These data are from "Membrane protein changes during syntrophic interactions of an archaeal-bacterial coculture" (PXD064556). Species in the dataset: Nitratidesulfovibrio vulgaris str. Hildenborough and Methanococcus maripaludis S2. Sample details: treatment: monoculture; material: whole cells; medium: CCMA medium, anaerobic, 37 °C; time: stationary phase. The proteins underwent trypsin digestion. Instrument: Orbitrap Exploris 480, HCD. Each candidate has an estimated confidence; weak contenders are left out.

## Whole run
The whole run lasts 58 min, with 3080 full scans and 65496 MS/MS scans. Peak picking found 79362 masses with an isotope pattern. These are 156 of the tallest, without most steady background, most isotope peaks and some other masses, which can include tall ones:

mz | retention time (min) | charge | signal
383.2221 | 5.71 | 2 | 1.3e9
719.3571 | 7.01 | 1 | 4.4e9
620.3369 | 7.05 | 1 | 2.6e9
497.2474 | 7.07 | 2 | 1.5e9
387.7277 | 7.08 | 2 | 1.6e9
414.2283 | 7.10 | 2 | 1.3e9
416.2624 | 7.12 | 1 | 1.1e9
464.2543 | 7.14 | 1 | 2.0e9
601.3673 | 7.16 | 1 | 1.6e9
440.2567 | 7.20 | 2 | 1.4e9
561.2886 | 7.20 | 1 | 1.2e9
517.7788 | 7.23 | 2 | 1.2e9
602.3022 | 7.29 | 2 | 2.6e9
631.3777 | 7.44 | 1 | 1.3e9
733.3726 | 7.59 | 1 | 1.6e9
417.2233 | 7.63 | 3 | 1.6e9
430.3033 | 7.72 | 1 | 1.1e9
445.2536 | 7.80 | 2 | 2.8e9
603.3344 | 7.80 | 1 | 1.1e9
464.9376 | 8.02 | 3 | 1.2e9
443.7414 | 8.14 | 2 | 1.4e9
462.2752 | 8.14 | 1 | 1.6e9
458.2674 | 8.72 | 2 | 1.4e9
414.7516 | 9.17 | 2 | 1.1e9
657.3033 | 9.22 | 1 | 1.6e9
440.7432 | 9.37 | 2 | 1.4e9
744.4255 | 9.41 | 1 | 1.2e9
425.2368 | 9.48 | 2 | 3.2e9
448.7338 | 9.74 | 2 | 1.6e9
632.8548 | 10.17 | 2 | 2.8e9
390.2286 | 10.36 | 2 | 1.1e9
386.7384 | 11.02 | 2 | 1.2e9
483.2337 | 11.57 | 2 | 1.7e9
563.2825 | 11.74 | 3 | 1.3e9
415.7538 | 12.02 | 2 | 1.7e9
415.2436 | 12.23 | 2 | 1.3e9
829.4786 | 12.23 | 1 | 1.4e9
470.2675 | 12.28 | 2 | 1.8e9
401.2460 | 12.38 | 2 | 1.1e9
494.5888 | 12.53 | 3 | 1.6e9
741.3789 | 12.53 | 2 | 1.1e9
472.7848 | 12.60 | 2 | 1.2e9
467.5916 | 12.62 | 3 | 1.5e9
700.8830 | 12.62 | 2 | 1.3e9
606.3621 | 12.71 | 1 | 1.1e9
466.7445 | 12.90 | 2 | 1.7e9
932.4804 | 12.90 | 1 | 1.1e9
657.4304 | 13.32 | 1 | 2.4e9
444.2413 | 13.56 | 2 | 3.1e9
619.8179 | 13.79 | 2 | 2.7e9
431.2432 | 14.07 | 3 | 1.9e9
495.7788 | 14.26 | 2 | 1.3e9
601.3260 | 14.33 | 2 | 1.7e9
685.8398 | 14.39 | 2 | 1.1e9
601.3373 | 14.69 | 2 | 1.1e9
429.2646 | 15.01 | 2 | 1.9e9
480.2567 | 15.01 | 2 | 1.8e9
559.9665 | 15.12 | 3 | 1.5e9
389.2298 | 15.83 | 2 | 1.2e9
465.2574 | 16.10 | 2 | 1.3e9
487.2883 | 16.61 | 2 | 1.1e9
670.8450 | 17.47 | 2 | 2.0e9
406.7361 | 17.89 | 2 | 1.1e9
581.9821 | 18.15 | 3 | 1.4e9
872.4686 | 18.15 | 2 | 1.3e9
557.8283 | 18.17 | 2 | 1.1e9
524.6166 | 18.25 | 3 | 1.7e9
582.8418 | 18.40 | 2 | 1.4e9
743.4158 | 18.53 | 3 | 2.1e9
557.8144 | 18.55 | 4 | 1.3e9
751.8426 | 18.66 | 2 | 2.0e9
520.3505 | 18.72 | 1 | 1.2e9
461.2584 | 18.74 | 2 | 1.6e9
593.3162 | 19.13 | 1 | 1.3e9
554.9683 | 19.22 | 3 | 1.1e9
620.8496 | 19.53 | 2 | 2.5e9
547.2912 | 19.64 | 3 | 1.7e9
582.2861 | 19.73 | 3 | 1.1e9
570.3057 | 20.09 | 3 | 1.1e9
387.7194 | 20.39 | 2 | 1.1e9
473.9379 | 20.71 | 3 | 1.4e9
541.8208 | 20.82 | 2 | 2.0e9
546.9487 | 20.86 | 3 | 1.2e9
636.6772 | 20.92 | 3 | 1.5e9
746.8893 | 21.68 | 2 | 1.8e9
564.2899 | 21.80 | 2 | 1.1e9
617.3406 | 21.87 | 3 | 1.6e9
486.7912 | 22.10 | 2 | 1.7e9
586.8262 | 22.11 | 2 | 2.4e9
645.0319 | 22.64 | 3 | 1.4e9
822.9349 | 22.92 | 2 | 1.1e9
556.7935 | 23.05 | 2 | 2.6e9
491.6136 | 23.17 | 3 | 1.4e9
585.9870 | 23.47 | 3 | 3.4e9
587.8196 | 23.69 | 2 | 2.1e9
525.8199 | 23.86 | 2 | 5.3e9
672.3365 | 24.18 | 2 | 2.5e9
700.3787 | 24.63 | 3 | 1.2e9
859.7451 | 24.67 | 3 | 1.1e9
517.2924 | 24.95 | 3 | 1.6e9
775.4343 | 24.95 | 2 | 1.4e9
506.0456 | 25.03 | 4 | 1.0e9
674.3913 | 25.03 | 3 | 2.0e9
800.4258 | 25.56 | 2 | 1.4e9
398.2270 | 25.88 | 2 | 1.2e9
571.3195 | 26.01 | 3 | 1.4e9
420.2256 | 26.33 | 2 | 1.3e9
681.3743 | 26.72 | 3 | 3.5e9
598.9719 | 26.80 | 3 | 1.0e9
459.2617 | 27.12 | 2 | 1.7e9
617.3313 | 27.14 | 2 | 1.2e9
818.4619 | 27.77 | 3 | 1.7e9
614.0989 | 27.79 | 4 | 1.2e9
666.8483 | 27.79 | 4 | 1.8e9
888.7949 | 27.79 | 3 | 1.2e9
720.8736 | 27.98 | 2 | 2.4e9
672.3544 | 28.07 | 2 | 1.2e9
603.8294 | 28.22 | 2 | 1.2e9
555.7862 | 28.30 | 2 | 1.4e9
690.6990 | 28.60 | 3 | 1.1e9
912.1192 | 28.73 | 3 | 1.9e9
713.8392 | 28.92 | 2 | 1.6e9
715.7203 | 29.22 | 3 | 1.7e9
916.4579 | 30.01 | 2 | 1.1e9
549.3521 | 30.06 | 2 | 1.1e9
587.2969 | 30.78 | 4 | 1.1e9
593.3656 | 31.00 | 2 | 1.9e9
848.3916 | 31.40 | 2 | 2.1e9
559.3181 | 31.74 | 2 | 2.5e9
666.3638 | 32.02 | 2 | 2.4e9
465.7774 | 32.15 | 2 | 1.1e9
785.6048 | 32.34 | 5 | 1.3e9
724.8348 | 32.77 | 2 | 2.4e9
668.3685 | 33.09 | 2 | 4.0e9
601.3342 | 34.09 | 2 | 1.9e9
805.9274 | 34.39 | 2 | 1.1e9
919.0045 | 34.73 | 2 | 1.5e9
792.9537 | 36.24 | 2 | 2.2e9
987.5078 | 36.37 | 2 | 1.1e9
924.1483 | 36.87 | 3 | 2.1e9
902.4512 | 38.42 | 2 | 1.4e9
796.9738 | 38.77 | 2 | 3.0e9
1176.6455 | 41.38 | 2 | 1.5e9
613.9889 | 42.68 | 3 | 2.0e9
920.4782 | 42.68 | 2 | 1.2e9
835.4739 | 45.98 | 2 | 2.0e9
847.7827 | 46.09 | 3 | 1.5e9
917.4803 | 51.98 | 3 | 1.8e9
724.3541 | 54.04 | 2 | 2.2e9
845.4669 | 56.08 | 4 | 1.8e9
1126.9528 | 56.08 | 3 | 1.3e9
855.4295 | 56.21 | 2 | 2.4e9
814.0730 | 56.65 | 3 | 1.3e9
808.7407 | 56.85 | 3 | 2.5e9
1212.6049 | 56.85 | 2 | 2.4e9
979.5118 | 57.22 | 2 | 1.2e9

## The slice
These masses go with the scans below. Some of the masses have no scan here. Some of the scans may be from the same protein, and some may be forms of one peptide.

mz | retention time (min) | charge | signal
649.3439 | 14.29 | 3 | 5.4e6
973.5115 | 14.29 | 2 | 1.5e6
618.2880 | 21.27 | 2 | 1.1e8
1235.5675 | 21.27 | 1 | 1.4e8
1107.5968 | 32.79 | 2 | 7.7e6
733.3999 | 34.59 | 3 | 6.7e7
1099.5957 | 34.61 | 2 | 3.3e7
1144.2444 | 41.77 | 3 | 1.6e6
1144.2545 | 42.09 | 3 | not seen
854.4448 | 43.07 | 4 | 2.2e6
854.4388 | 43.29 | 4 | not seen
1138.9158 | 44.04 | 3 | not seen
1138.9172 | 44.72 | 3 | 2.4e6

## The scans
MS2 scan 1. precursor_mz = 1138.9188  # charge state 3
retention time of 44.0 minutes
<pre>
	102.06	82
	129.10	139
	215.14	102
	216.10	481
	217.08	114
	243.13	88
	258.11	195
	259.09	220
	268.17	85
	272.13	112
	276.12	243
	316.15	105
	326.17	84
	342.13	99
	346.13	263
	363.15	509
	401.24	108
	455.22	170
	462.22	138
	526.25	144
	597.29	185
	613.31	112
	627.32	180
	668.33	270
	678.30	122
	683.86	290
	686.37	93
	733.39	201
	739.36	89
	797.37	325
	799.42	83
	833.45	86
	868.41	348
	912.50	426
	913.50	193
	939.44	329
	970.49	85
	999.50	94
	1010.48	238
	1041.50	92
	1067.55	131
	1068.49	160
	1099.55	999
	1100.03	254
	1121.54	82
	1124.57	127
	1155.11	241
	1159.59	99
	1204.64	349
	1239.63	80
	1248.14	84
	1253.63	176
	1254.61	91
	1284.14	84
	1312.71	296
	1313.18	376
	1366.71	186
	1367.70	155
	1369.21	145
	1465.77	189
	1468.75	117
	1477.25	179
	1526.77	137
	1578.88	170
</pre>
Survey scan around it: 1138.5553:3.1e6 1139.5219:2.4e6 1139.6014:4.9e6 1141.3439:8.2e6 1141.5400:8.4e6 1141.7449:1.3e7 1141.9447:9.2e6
First choice: IMRPDVSLPDEIVISSGEIKEVSEISEVSQE, 0.99
Source protein: Small ribosomal subunit protein uS3 (rps3, Q6LXE7)
Explained peaks: y3 (363.15), internal SQ (216.10), b8 (912.50), b22++ (1204.64), b12++ (683.86), y3-NH3 (346.13), y2 (276.12), b21++ (1155.11), y2-NH3 (259.09), b13++ (733.39), y2-H2O (258.11), b13 (1465.77), b12 (1366.71), b11++ (627.32), b27++ (1477.25), b11 (1253.63), internal LPDE (455.22), b14 (1578.88), b25++ (1369.21), y4 (462.22), b28++ (1526.77), b10 (1124.57), y6 (678.30), b27-NH3++ (1468.75), internal SE (217.08), b5 (613.31), b3 (401.24), internal EVS (316.15), internal EI-CO (215.14), internal PDE (342.13), internal EI (243.13), b15++ (833.45), internal LPD (326.17), b23++ (1248.14), b7 (799.42), immonium E (102.06), b23-NH3++ (1239.63)

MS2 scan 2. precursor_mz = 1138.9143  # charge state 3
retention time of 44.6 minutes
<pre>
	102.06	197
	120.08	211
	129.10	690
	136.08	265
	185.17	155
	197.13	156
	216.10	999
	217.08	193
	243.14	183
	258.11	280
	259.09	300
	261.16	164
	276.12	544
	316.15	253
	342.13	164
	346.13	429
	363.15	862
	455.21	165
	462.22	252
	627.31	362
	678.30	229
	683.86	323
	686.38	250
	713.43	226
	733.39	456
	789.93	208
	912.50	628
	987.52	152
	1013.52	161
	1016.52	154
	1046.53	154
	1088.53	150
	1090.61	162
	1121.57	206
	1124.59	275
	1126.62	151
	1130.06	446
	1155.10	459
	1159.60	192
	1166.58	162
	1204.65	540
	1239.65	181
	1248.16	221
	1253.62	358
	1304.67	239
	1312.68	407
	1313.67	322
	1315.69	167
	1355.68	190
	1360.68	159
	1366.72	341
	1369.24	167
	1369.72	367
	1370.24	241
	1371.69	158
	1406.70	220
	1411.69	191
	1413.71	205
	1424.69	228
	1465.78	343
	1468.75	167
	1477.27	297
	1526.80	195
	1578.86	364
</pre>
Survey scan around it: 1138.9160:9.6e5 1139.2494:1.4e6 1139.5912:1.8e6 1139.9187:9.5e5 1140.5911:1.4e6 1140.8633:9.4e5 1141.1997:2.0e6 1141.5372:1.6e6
The same precursor as scan 1. Shared peaks include scan 1's b22++, b23++, b25++, b27++, y2, y3, y4 and y6.
First choice: IMRPDVSLPDEIVISSGEIKEVSEISEVSQE, 0.99
Source protein: Small ribosomal subunit protein uS3 (rps3, Q6LXE7)
Explained peaks: internal SQ (216.10), y3 (363.15), b8 (912.50), y2 (276.12), b22++ (1204.65), b21++ (1155.10), b13++ (733.39), y3-NH3 (346.13), b24++ (1312.68), b14 (1578.86), b11++ (627.31), b11 (1253.62), b13 (1465.78), b12 (1366.72), b12++ (683.86), y2-NH3 (259.09), b27++ (1477.27), y2-H2O (258.11), b10 (1124.59), internal EVS (316.15), y4 (462.22), y6 (678.30), b23++ (1248.16), b14++ (789.93), immonium E (102.06), b28++ (1526.80), internal SE (217.08), internal EI (243.14), b23-NH3++ (1239.65), b25++ (1369.24), b27-NH3++ (1468.75), internal LPDE (455.21), internal PDE (342.13), b20++ (1090.61), b25-NH3++ (1360.68), y19-NH3++ (1016.52), y10-H2O (1088.53)

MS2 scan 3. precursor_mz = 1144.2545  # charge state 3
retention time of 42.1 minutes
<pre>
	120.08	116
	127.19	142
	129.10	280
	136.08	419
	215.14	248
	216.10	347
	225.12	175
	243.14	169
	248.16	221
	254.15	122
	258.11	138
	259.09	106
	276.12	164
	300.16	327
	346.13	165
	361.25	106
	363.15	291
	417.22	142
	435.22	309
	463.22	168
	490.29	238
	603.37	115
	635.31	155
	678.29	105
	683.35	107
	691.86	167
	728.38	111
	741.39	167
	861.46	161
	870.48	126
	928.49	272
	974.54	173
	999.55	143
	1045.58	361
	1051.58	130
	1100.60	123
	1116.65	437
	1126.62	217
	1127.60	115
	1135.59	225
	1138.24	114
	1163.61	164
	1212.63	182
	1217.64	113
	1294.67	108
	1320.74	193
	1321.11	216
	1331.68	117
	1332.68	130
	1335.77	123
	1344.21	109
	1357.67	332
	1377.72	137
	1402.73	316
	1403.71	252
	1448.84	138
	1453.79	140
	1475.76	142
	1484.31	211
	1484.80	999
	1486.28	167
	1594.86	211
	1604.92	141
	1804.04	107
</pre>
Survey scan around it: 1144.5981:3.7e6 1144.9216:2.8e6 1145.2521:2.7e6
Compared with scan 1, the neutral mass is about 16.01 Da heavier. Shared peaks include scan 1's y2, y3 and y6. Shifted by that mass, divided by the ion's charge: that scan's b8 to 928.49, b11++ to 635.31, b12++ to 691.86, b13++ to 741.39, b14 to 1594.86.
First choice: IM[Oxidation]RPDVSLPDEIVISSGEIKEVSEISEVSQE, 0.90
Source protein: Small ribosomal subunit protein uS3 (rps3, Q6LXE7)
Explained peaks: y3 (363.15), b8 (928.49), b14 (1594.86), b22++ (1212.63), b12++ (691.86), b13++ (741.39), y3-NH3 (346.13), y2 (276.12), b11++ (635.31), y2-H2O (258.11), precursor-H2O+++ (1138.24), b6 (728.38), b12-NH3++ (683.35), y2-NH3 (259.09), y6 (678.29)
Further peaks fit a co-eluting peptide: ELGYPAIVRPAFTLGGTGGGIANNEEELIEITK, charge 3, m/z 1143.95; its peaks: b2 (243.14), y2 (248.16), b3 (300.16), y3 (361.25), b4 (463.22), y4 (490.29), y5 (603.37), y8 (974.54)

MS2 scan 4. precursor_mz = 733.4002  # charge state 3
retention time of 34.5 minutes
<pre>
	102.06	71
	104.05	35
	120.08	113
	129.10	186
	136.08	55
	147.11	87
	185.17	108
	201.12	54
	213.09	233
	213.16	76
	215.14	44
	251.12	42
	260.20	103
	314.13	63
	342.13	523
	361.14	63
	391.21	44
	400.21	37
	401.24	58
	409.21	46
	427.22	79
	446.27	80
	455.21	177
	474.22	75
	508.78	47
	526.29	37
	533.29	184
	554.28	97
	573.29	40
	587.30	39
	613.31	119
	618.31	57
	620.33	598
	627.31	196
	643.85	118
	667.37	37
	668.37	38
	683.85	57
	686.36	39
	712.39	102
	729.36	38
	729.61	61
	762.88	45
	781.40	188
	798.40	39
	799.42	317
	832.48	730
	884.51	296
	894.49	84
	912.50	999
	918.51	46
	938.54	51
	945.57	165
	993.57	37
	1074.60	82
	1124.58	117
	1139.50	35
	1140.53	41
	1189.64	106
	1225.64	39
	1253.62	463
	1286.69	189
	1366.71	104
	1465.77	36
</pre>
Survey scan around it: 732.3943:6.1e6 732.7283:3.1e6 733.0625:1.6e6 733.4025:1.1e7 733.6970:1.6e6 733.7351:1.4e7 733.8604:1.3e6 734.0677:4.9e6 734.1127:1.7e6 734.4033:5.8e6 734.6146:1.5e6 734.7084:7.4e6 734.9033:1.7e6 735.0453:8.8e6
Against scan 2, this peptide measures about 1216.54 Da lighter. Recurring here: that scan's b8, b10, b11, b11++, b12, b12++ and b13.
First choice: IMRPDVSLPDEIVISSGEIK, 0.99
Source protein: Small ribosomal subunit protein uS3 (rps3, Q6LXE7)
Explained peaks: b8 (912.50), y8 (832.48), y6 (620.33), internal PDE (342.13), b11 (1253.62), b7 (799.42), a8 (884.51), internal PD (213.09), b11++ (627.31), y12 (1286.69), b7-H2O (781.40), y1-H2O (129.10), y5 (533.29), internal LPDE (455.21), y9 (945.57), b5 (613.31), y12++ (643.85), b10 (1124.58), internal IV-CO (185.17), y11 (1189.64), b12 (1366.71), y2 (260.20), b6 (712.39), b10-NH3++ (554.28), y1 (147.11), b8-H2O (894.49), y10 (1074.60), internal IV (213.16), immonium E (102.06), internal SSGE (361.14), b3 (401.24), b12++ (683.85), b11-H2O++ (618.31), b3++ (201.12), b7-H2O++ (391.21), a11 (1225.64), b7++ (400.21), internal PDEIVI (667.37), b13 (1465.77), immonium M (104.05)

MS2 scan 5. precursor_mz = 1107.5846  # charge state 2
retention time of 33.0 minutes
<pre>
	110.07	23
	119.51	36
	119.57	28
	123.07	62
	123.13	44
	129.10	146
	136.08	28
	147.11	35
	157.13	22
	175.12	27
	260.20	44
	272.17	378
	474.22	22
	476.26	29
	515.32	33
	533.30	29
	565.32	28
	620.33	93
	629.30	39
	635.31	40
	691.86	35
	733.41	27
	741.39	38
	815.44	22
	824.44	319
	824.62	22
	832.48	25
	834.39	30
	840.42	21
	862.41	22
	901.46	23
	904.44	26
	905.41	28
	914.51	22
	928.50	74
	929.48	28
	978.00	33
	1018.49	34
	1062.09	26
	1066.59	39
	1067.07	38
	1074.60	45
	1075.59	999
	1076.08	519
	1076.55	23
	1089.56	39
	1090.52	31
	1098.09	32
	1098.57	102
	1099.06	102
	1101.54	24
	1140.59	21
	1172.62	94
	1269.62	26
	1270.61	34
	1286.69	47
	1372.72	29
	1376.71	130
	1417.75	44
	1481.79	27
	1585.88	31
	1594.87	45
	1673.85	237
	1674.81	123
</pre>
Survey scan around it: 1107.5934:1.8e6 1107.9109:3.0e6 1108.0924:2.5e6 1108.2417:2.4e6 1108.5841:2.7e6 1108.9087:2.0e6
Relative to scan 4, this peptide measures about 15.98 Da heavier. The peaks in common include scan 4's y1, y2, y5, y6, y8, y10 and y12. Shifted by that mass, divided by the ion's charge: that scan's b5 to 629.30, b8 to 928.50, b11 to 1269.62, b11++ to 635.31.
First choice: IM[Oxidation]RPDVSLPDEIVISSGEIK, 0.90
Source protein: Small ribosomal subunit protein uS3 (rps3, Q6LXE7)
Explained peaks: precursor-CH4SO++ (1075.59), y1-H2O (129.10), y11-NH3 (1172.62), y6 (620.33), b8 (928.50), y12 (1286.69), b14 (1594.87), y10 (1074.60), y2 (260.20), b11++ (635.31), b5 (629.30), b13++ (741.39), y1 (147.11), b12++ (691.86), b18++ (978.00), y15 (1585.88), y5 (533.30), b5-CH4SO (565.32), y7 (733.41), b11 (1269.62), y8 (832.48), b10 (1140.59)

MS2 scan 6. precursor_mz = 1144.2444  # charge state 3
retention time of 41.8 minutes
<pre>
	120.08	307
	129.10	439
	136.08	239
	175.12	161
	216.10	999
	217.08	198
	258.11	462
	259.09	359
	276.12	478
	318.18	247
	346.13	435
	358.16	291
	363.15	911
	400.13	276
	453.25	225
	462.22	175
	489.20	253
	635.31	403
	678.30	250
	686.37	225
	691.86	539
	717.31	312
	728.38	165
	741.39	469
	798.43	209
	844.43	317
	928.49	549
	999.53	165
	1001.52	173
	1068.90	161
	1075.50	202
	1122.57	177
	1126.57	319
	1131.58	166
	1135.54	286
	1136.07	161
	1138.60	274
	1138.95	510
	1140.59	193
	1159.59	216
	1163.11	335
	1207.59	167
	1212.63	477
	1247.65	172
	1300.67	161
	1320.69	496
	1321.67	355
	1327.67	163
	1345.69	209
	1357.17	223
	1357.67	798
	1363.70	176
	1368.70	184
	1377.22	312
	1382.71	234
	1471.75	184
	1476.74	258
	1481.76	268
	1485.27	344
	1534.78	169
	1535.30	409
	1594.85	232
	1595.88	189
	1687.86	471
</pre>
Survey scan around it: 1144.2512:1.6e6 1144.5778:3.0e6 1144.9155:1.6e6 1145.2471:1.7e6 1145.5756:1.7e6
Same precursor as scan 3 and at about the same time. Shared peaks include scan 3's b11++, b12++, b13++, b14, b22++, y2, y3 and y6.
First choice: IM[Oxidation]RPDVSLPDEIVISSGEIKEVSEISEVSQE, 0.99
Source protein: Small ribosomal subunit protein uS3 (rps3, Q6LXE7)
Explained peaks: internal SQ (216.10), y3 (363.15), b8 (928.49), b12++ (691.86), b24++ (1320.69), y2 (276.12), b22++ (1212.63), b13++ (741.39), y2-H2O (258.11), y3-NH3 (346.13), b11++ (635.31), y2-NH3 (259.09), b27++ (1485.27), b21++ (1163.11), b25++ (1377.22), internal DEI (358.16), b13 (1481.76), y13 (1476.74), y6 (678.30), b12 (1382.71), b14 (1594.85), internal SE (217.08), b10 (1140.59), b25-NH3++ (1368.70), b10-H2O (1122.57), y4 (462.22), b23-NH3++ (1247.65), b28++ (1534.78), b6 (728.38)

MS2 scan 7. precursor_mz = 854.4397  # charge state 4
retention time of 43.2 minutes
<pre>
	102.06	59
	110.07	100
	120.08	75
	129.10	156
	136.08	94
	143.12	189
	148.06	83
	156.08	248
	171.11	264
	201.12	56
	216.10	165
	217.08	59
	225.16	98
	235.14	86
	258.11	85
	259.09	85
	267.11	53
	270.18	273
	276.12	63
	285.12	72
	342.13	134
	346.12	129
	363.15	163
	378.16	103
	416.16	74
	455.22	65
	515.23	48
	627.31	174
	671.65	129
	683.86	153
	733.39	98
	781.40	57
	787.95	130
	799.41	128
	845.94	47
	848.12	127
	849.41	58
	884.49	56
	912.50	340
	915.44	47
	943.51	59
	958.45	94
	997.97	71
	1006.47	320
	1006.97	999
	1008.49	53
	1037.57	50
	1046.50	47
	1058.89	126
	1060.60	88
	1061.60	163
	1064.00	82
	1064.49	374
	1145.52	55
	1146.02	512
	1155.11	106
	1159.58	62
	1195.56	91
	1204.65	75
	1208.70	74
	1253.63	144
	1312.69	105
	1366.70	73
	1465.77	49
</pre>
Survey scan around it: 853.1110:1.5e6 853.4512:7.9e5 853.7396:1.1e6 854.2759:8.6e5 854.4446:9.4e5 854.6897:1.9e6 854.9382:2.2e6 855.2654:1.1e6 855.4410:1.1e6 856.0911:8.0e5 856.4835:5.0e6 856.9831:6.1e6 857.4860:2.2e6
The same neutral mass as scan 1, in a different charge state. Recurring here: scan 1's b12, b12++, b13, b13++, b21++, b22++, y2 and y3.
First choice: IMRPDVSLPDEIVISSGEIKEVSEISEVSQE, 0.90
Source protein: Small ribosomal subunit protein uS3 (rps3, Q6LXE7)
Explained peaks: b8 (912.50), b11++ (627.31), y3 (363.15), b12++ (683.86), b11 (1253.63), internal PDE (342.13), y3-NH3 (346.12), b7 (799.41), b21++ (1155.11), b24++ (1312.69), b13++ (733.39), y2-H2O (258.11), y2-NH3 (259.09), y1 (148.06), b22++ (1204.65), b12 (1366.70), internal LPDE (455.22), y2 (276.12), immonium E (102.06), b7-H2O (781.40), b13 (1465.77)

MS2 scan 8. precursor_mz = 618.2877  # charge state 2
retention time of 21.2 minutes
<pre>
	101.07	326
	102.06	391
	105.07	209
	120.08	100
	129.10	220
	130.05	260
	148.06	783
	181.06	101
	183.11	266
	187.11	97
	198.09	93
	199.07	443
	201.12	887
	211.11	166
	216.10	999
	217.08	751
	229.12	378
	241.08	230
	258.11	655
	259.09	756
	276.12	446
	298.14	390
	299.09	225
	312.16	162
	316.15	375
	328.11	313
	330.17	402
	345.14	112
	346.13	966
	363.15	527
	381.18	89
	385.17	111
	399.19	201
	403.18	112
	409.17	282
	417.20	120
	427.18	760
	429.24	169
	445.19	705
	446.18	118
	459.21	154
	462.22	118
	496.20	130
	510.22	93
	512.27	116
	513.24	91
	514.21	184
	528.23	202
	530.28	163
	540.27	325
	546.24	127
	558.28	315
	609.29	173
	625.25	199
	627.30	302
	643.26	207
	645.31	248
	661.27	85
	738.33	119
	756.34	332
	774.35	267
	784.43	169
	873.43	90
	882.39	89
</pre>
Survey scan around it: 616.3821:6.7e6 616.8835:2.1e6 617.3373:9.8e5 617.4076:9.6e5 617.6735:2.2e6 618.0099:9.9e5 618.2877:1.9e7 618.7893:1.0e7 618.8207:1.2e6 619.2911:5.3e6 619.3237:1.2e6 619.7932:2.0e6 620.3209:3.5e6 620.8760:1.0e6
Compared with scan 2, the neutral mass is about 2179.16 Da lighter. Shared peaks include scan 2's y2, y3 and y4.
First choice: EVSEISEVSQE, 0.99
Source protein: Small ribosomal subunit protein uS3 (rps3, Q6LXE7)
Explained peaks: internal SQ (216.10), y3-NH3 (346.13), a2 (201.12), y1 (148.06), b4-H2O (427.18), y2-NH3 (259.09), internal SE (217.08), b4 (445.19), y2-H2O (258.11), y3 (363.15), y2 (276.12), internal SE-H2O (199.07), internal SEI (330.17), a1 (102.06), b3-H2O (298.14), b2 (229.12), b3 (316.15), b7-H2O (756.34), immonium Q (101.07), b5-H2O (540.27), b5 (558.28), b6-H2O (627.30), b7 (774.35), y1-H2O (130.05), b6 (645.31), internal VSEI (429.24), b2-H2O (211.11), a5 (530.28), internal SEI-H2O (312.16), internal EISE (459.21), a4 (417.20), y4 (462.22), internal SEVS (403.18), y3-H2O (345.14), internal VS (187.11), internal SQ-H2O (198.09), b8 (873.43), y6-NH3 (661.27)

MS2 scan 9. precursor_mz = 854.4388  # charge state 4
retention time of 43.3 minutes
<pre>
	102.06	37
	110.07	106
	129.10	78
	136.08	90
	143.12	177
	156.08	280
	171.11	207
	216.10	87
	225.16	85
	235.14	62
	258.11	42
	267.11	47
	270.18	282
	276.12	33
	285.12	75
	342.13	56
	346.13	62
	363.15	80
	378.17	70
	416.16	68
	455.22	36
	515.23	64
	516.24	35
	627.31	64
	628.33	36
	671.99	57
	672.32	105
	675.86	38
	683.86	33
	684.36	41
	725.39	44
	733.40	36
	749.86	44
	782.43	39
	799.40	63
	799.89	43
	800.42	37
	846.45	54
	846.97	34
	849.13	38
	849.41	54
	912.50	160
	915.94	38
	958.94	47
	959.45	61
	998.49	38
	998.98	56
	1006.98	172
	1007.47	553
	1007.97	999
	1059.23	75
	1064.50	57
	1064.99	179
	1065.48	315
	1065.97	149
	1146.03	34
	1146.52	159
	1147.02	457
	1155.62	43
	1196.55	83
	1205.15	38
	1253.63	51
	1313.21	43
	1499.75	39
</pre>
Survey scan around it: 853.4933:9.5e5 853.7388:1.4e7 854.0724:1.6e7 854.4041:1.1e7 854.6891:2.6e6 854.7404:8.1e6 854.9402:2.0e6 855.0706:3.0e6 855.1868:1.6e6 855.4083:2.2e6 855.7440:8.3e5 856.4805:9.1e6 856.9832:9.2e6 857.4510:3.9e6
The same precursor as scan 7 and at about the same time. The peaks in common include scan 7's b7, b8, b11, b11++, b12++, b13++, y2 and y3.
First choice: IMRPDVSLPDEIVISSGEIKEVSEISEVSQE, 0.90
Source protein: Small ribosomal subunit protein uS3 (rps3, Q6LXE7)
Explained peaks: y9 (1007.47), b8 (912.50), y3 (363.15), b11++ (627.31), b7 (799.40), y3-NH3 (346.13), b11 (1253.63), y2-H2O (258.11), b12++ isotope (684.36), immonium E (102.06), b13++ (733.40), y2 (276.12), b12++ (683.86)

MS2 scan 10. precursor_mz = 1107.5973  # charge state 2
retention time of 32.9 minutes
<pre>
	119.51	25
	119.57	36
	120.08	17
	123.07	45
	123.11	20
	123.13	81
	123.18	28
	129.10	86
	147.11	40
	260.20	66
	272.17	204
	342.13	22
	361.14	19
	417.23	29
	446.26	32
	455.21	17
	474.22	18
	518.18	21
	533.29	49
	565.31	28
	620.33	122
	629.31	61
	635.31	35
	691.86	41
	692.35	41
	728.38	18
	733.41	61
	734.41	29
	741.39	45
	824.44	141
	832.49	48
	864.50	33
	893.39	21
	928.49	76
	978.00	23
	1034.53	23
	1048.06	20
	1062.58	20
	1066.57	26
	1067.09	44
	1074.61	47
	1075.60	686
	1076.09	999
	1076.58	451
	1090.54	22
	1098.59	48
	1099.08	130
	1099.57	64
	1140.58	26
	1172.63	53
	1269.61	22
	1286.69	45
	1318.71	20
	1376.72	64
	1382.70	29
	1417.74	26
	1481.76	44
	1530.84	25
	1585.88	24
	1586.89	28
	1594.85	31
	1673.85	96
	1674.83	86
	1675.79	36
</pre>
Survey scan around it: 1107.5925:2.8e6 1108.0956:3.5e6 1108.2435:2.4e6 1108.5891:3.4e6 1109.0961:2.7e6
The same precursor as scan 5 and at about the same time. Recurring here: scan 5's y2, y5, y6, y7, y8, y10, y12 and y15.
First choice: IM[Oxidation]RPDVSLPDEIVISSGEIK, 0.99
Source protein: Small ribosomal subunit protein uS3 (rps3, Q6LXE7)
Explained peaks: b10-CH4SO (1076.58), precursor-NH3++ (1099.08), y6 (620.33), y1-H2O (129.10), b8 (928.49), y2 (260.20), b5 (629.31), y7 (733.41), y5 (533.29), precursor-H2O++ (1098.59), y8 (832.49), y10 (1074.61), b13++ (741.39), y12 (1286.69), b13 (1481.76), b12++ isotope (692.35), b12++ (691.86), y1 (147.11), b11++ (635.31), b8-CH4SO (864.50), y4 (446.26), b14 (1594.85), b12 (1382.70), b3 (417.23), b5-CH4SO (565.31), y15 isotope (1586.89), b10 (1140.58), y15 (1585.88), b18++ (978.00), b19++ (1034.53), internal PDE (342.13), b11 (1269.61), b12-CH4SO (1318.71), internal SSGE (361.14), b6 (728.38), internal LPDE (455.21)

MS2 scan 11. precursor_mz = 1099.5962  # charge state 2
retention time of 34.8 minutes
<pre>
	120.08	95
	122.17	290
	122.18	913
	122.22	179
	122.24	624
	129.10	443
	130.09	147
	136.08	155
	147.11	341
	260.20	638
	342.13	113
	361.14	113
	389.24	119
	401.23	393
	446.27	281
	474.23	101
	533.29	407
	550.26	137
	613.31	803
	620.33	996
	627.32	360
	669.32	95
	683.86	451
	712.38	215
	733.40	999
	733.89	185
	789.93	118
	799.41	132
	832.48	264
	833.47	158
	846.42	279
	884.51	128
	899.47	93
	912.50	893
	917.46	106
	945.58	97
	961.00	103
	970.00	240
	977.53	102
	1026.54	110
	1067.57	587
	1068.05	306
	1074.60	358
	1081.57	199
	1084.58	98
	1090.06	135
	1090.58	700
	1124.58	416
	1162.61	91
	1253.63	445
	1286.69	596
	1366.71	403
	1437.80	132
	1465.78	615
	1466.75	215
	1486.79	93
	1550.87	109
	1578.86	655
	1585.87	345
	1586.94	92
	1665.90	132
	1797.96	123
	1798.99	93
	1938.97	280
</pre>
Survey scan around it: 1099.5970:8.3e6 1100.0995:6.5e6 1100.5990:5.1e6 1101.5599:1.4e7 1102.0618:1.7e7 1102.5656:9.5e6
Same neutral mass as scan 4, in a different charge state and at about the same time. Shared peaks include that scan's y1, y2, y5, y6, y8, y9, y10 and y12.
First choice: IMRPDVSLPDEIVISSGEIK, 0.99
Source protein: Small ribosomal subunit protein uS3 (rps3, Q6LXE7)
Explained peaks: y7 (733.40), y6 (620.33), b8 (912.50), b5 (613.31), precursor-H2O++ (1090.58), b14 (1578.86), y2 (260.20), b13 (1465.78), y12 (1286.69), b12++ (683.86), b11 (1253.63), y1-H2O (129.10), b10 (1124.58), y5 (533.29), b12 (1366.71), b3 (401.23), b11++ (627.32), y10 (1074.60), y15 (1585.87), y1 (147.11), y4 (446.27), b18 (1938.97), y8 (832.48), b18++ (970.00), b6 (712.38), y1-NH3 (130.09), b7 (799.41), b15 (1665.90), a8 (884.51), y17 (1797.96), y3 (389.24), b14++ (789.93), internal PDE (342.13), internal SSGE (361.14), b19++ (1026.54), a14 (1550.87), b18-H2O++ (961.00), y18++ (977.53), y9 (945.58), y17++ (899.47), y14 (1486.79)

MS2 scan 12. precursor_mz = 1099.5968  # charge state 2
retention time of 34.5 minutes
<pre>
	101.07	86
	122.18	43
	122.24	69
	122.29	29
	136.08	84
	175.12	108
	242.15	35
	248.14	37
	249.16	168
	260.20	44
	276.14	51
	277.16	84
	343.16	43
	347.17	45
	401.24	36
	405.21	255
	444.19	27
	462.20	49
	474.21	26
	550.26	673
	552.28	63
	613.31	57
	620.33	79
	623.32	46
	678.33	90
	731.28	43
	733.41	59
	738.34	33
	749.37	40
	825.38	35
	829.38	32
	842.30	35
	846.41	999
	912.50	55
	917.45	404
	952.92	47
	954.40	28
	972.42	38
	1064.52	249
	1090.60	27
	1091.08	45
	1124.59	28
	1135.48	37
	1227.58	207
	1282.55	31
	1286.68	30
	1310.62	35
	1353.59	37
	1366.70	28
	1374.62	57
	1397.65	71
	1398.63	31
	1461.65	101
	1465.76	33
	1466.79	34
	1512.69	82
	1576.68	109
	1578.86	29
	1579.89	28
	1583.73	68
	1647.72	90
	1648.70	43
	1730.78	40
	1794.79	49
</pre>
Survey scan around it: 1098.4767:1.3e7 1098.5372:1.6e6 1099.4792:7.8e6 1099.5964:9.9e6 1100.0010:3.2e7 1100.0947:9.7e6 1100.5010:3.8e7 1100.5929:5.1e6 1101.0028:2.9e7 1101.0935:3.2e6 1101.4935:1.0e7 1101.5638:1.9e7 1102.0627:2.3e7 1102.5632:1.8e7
The same neutral mass as scan 4, at another charge and at about the same time. Shared peaks include that scan's b5, b8, b10, b12, b13, y2, y6 and y12.
First choice: IMRPDVSLPDEIVISSGEIK, 0.90
Source protein: Small ribosomal subunit protein uS3 (rps3, Q6LXE7)
Explained peaks: y6 (620.33), y7 (733.41), b5 (613.31), b8 (912.50), precursor-NH3++ (1091.08), y2 (260.20), b3 (401.24), b13 (1465.76), y12 (1286.68), b14 (1578.86), b10 (1124.59), b12 (1366.70), precursor-H2O++ (1090.60)

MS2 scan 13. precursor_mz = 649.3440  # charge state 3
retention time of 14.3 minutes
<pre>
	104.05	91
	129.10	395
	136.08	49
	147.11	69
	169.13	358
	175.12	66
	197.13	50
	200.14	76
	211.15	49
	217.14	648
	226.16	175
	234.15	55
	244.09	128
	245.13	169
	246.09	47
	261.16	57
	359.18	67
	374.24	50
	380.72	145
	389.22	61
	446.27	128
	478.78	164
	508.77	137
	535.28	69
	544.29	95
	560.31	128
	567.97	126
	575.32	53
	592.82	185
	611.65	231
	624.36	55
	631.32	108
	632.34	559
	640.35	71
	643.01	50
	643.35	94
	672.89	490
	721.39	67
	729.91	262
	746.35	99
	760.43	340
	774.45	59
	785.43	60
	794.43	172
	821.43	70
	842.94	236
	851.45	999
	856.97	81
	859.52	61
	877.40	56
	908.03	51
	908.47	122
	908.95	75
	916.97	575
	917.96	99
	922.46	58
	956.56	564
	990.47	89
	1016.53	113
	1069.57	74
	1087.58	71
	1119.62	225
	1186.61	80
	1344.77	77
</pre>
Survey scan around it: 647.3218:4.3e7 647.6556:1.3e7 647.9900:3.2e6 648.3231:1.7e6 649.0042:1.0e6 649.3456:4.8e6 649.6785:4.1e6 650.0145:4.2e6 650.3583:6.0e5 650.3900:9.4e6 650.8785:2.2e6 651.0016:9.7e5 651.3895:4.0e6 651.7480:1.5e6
First choice: IMNENPKYPVKGEGITR, 0.99
Source protein: Bacterial transferase hexapeptide repeat (MMP1355, Q6LXJ5)
Explained peaks: y15++ (851.45), a2 (217.14), y16++ (916.97), y9 (956.56), y6 (632.34), y12++ (672.89), internal PV-CO (169.13), y7 (760.43), y13++ (729.91), y15-NH3++ (842.94), y16+++ (611.65), y10 (1119.62), internal PK (226.16), y14++ (794.43), b2 (245.13), y9++ (478.78), y7++ (380.72), y10++ (560.31), internal NE (244.09), y4 (446.27), y15+++ (567.97), y16-NH3++ (908.47), precursor-H2O+++ (643.35), immonium M (104.05), b8 (990.47), y12 (1344.77), b3 (359.18), y13-NH3++ (721.39), y1 (175.12), internal PKY (389.22), y14-H2O++ (785.43), y11++ (624.36), y5 (575.32), internal PV (197.13), immonium Y (136.08), internal MN (246.09)

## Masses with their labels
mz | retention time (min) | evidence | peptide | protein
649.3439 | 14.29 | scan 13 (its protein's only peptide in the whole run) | IMNENPKYPVKGEGITR | Bacterial transferase hexapeptide repeat (Q6LXJ5) (rests on one peptide)
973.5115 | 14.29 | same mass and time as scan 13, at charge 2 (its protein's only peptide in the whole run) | IMNENPKYPVKGEGITR | Bacterial transferase hexapeptide repeat (Q6LXJ5) (rests on one peptide)
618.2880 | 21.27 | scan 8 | EVSEISEVSQE | rps3
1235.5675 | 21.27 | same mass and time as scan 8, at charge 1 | EVSEISEVSQE | rps3
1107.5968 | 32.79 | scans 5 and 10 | IM[Oxidation]RPDVSLPDEIVISSGEIK | rps3
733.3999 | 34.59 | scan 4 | IMRPDVSLPDEIVISSGEIK | rps3
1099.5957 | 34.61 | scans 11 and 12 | IMRPDVSLPDEIVISSGEIK | rps3
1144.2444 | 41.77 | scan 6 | IM[Oxidation]RPDVSLPDEIVISSGEIKEVSEISEVSQE | rps3
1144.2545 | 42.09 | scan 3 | IM[Oxidation]RPDVSLPDEIVISSGEIKEVSEISEVSQE | rps3
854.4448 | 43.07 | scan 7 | IMRPDVSLPDEIVISSGEIKEVSEISEVSQE | rps3
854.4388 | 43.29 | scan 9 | IMRPDVSLPDEIVISSGEIKEVSEISEVSQE | rps3
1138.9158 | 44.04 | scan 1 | IMRPDVSLPDEIVISSGEIKEVSEISEVSQE | rps3
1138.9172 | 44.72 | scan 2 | IMRPDVSLPDEIVISSGEIKEVSEISEVSQE | rps3

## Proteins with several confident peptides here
- Scans 1, 2, 3, 4, 5, 6, 7, 8, 9, 10, 11 and 12: 3 peptides of Small ribosomal subunit protein uS3 (rps3, Q6LXE7). These scans cover residues 181-211 of its 211 residues.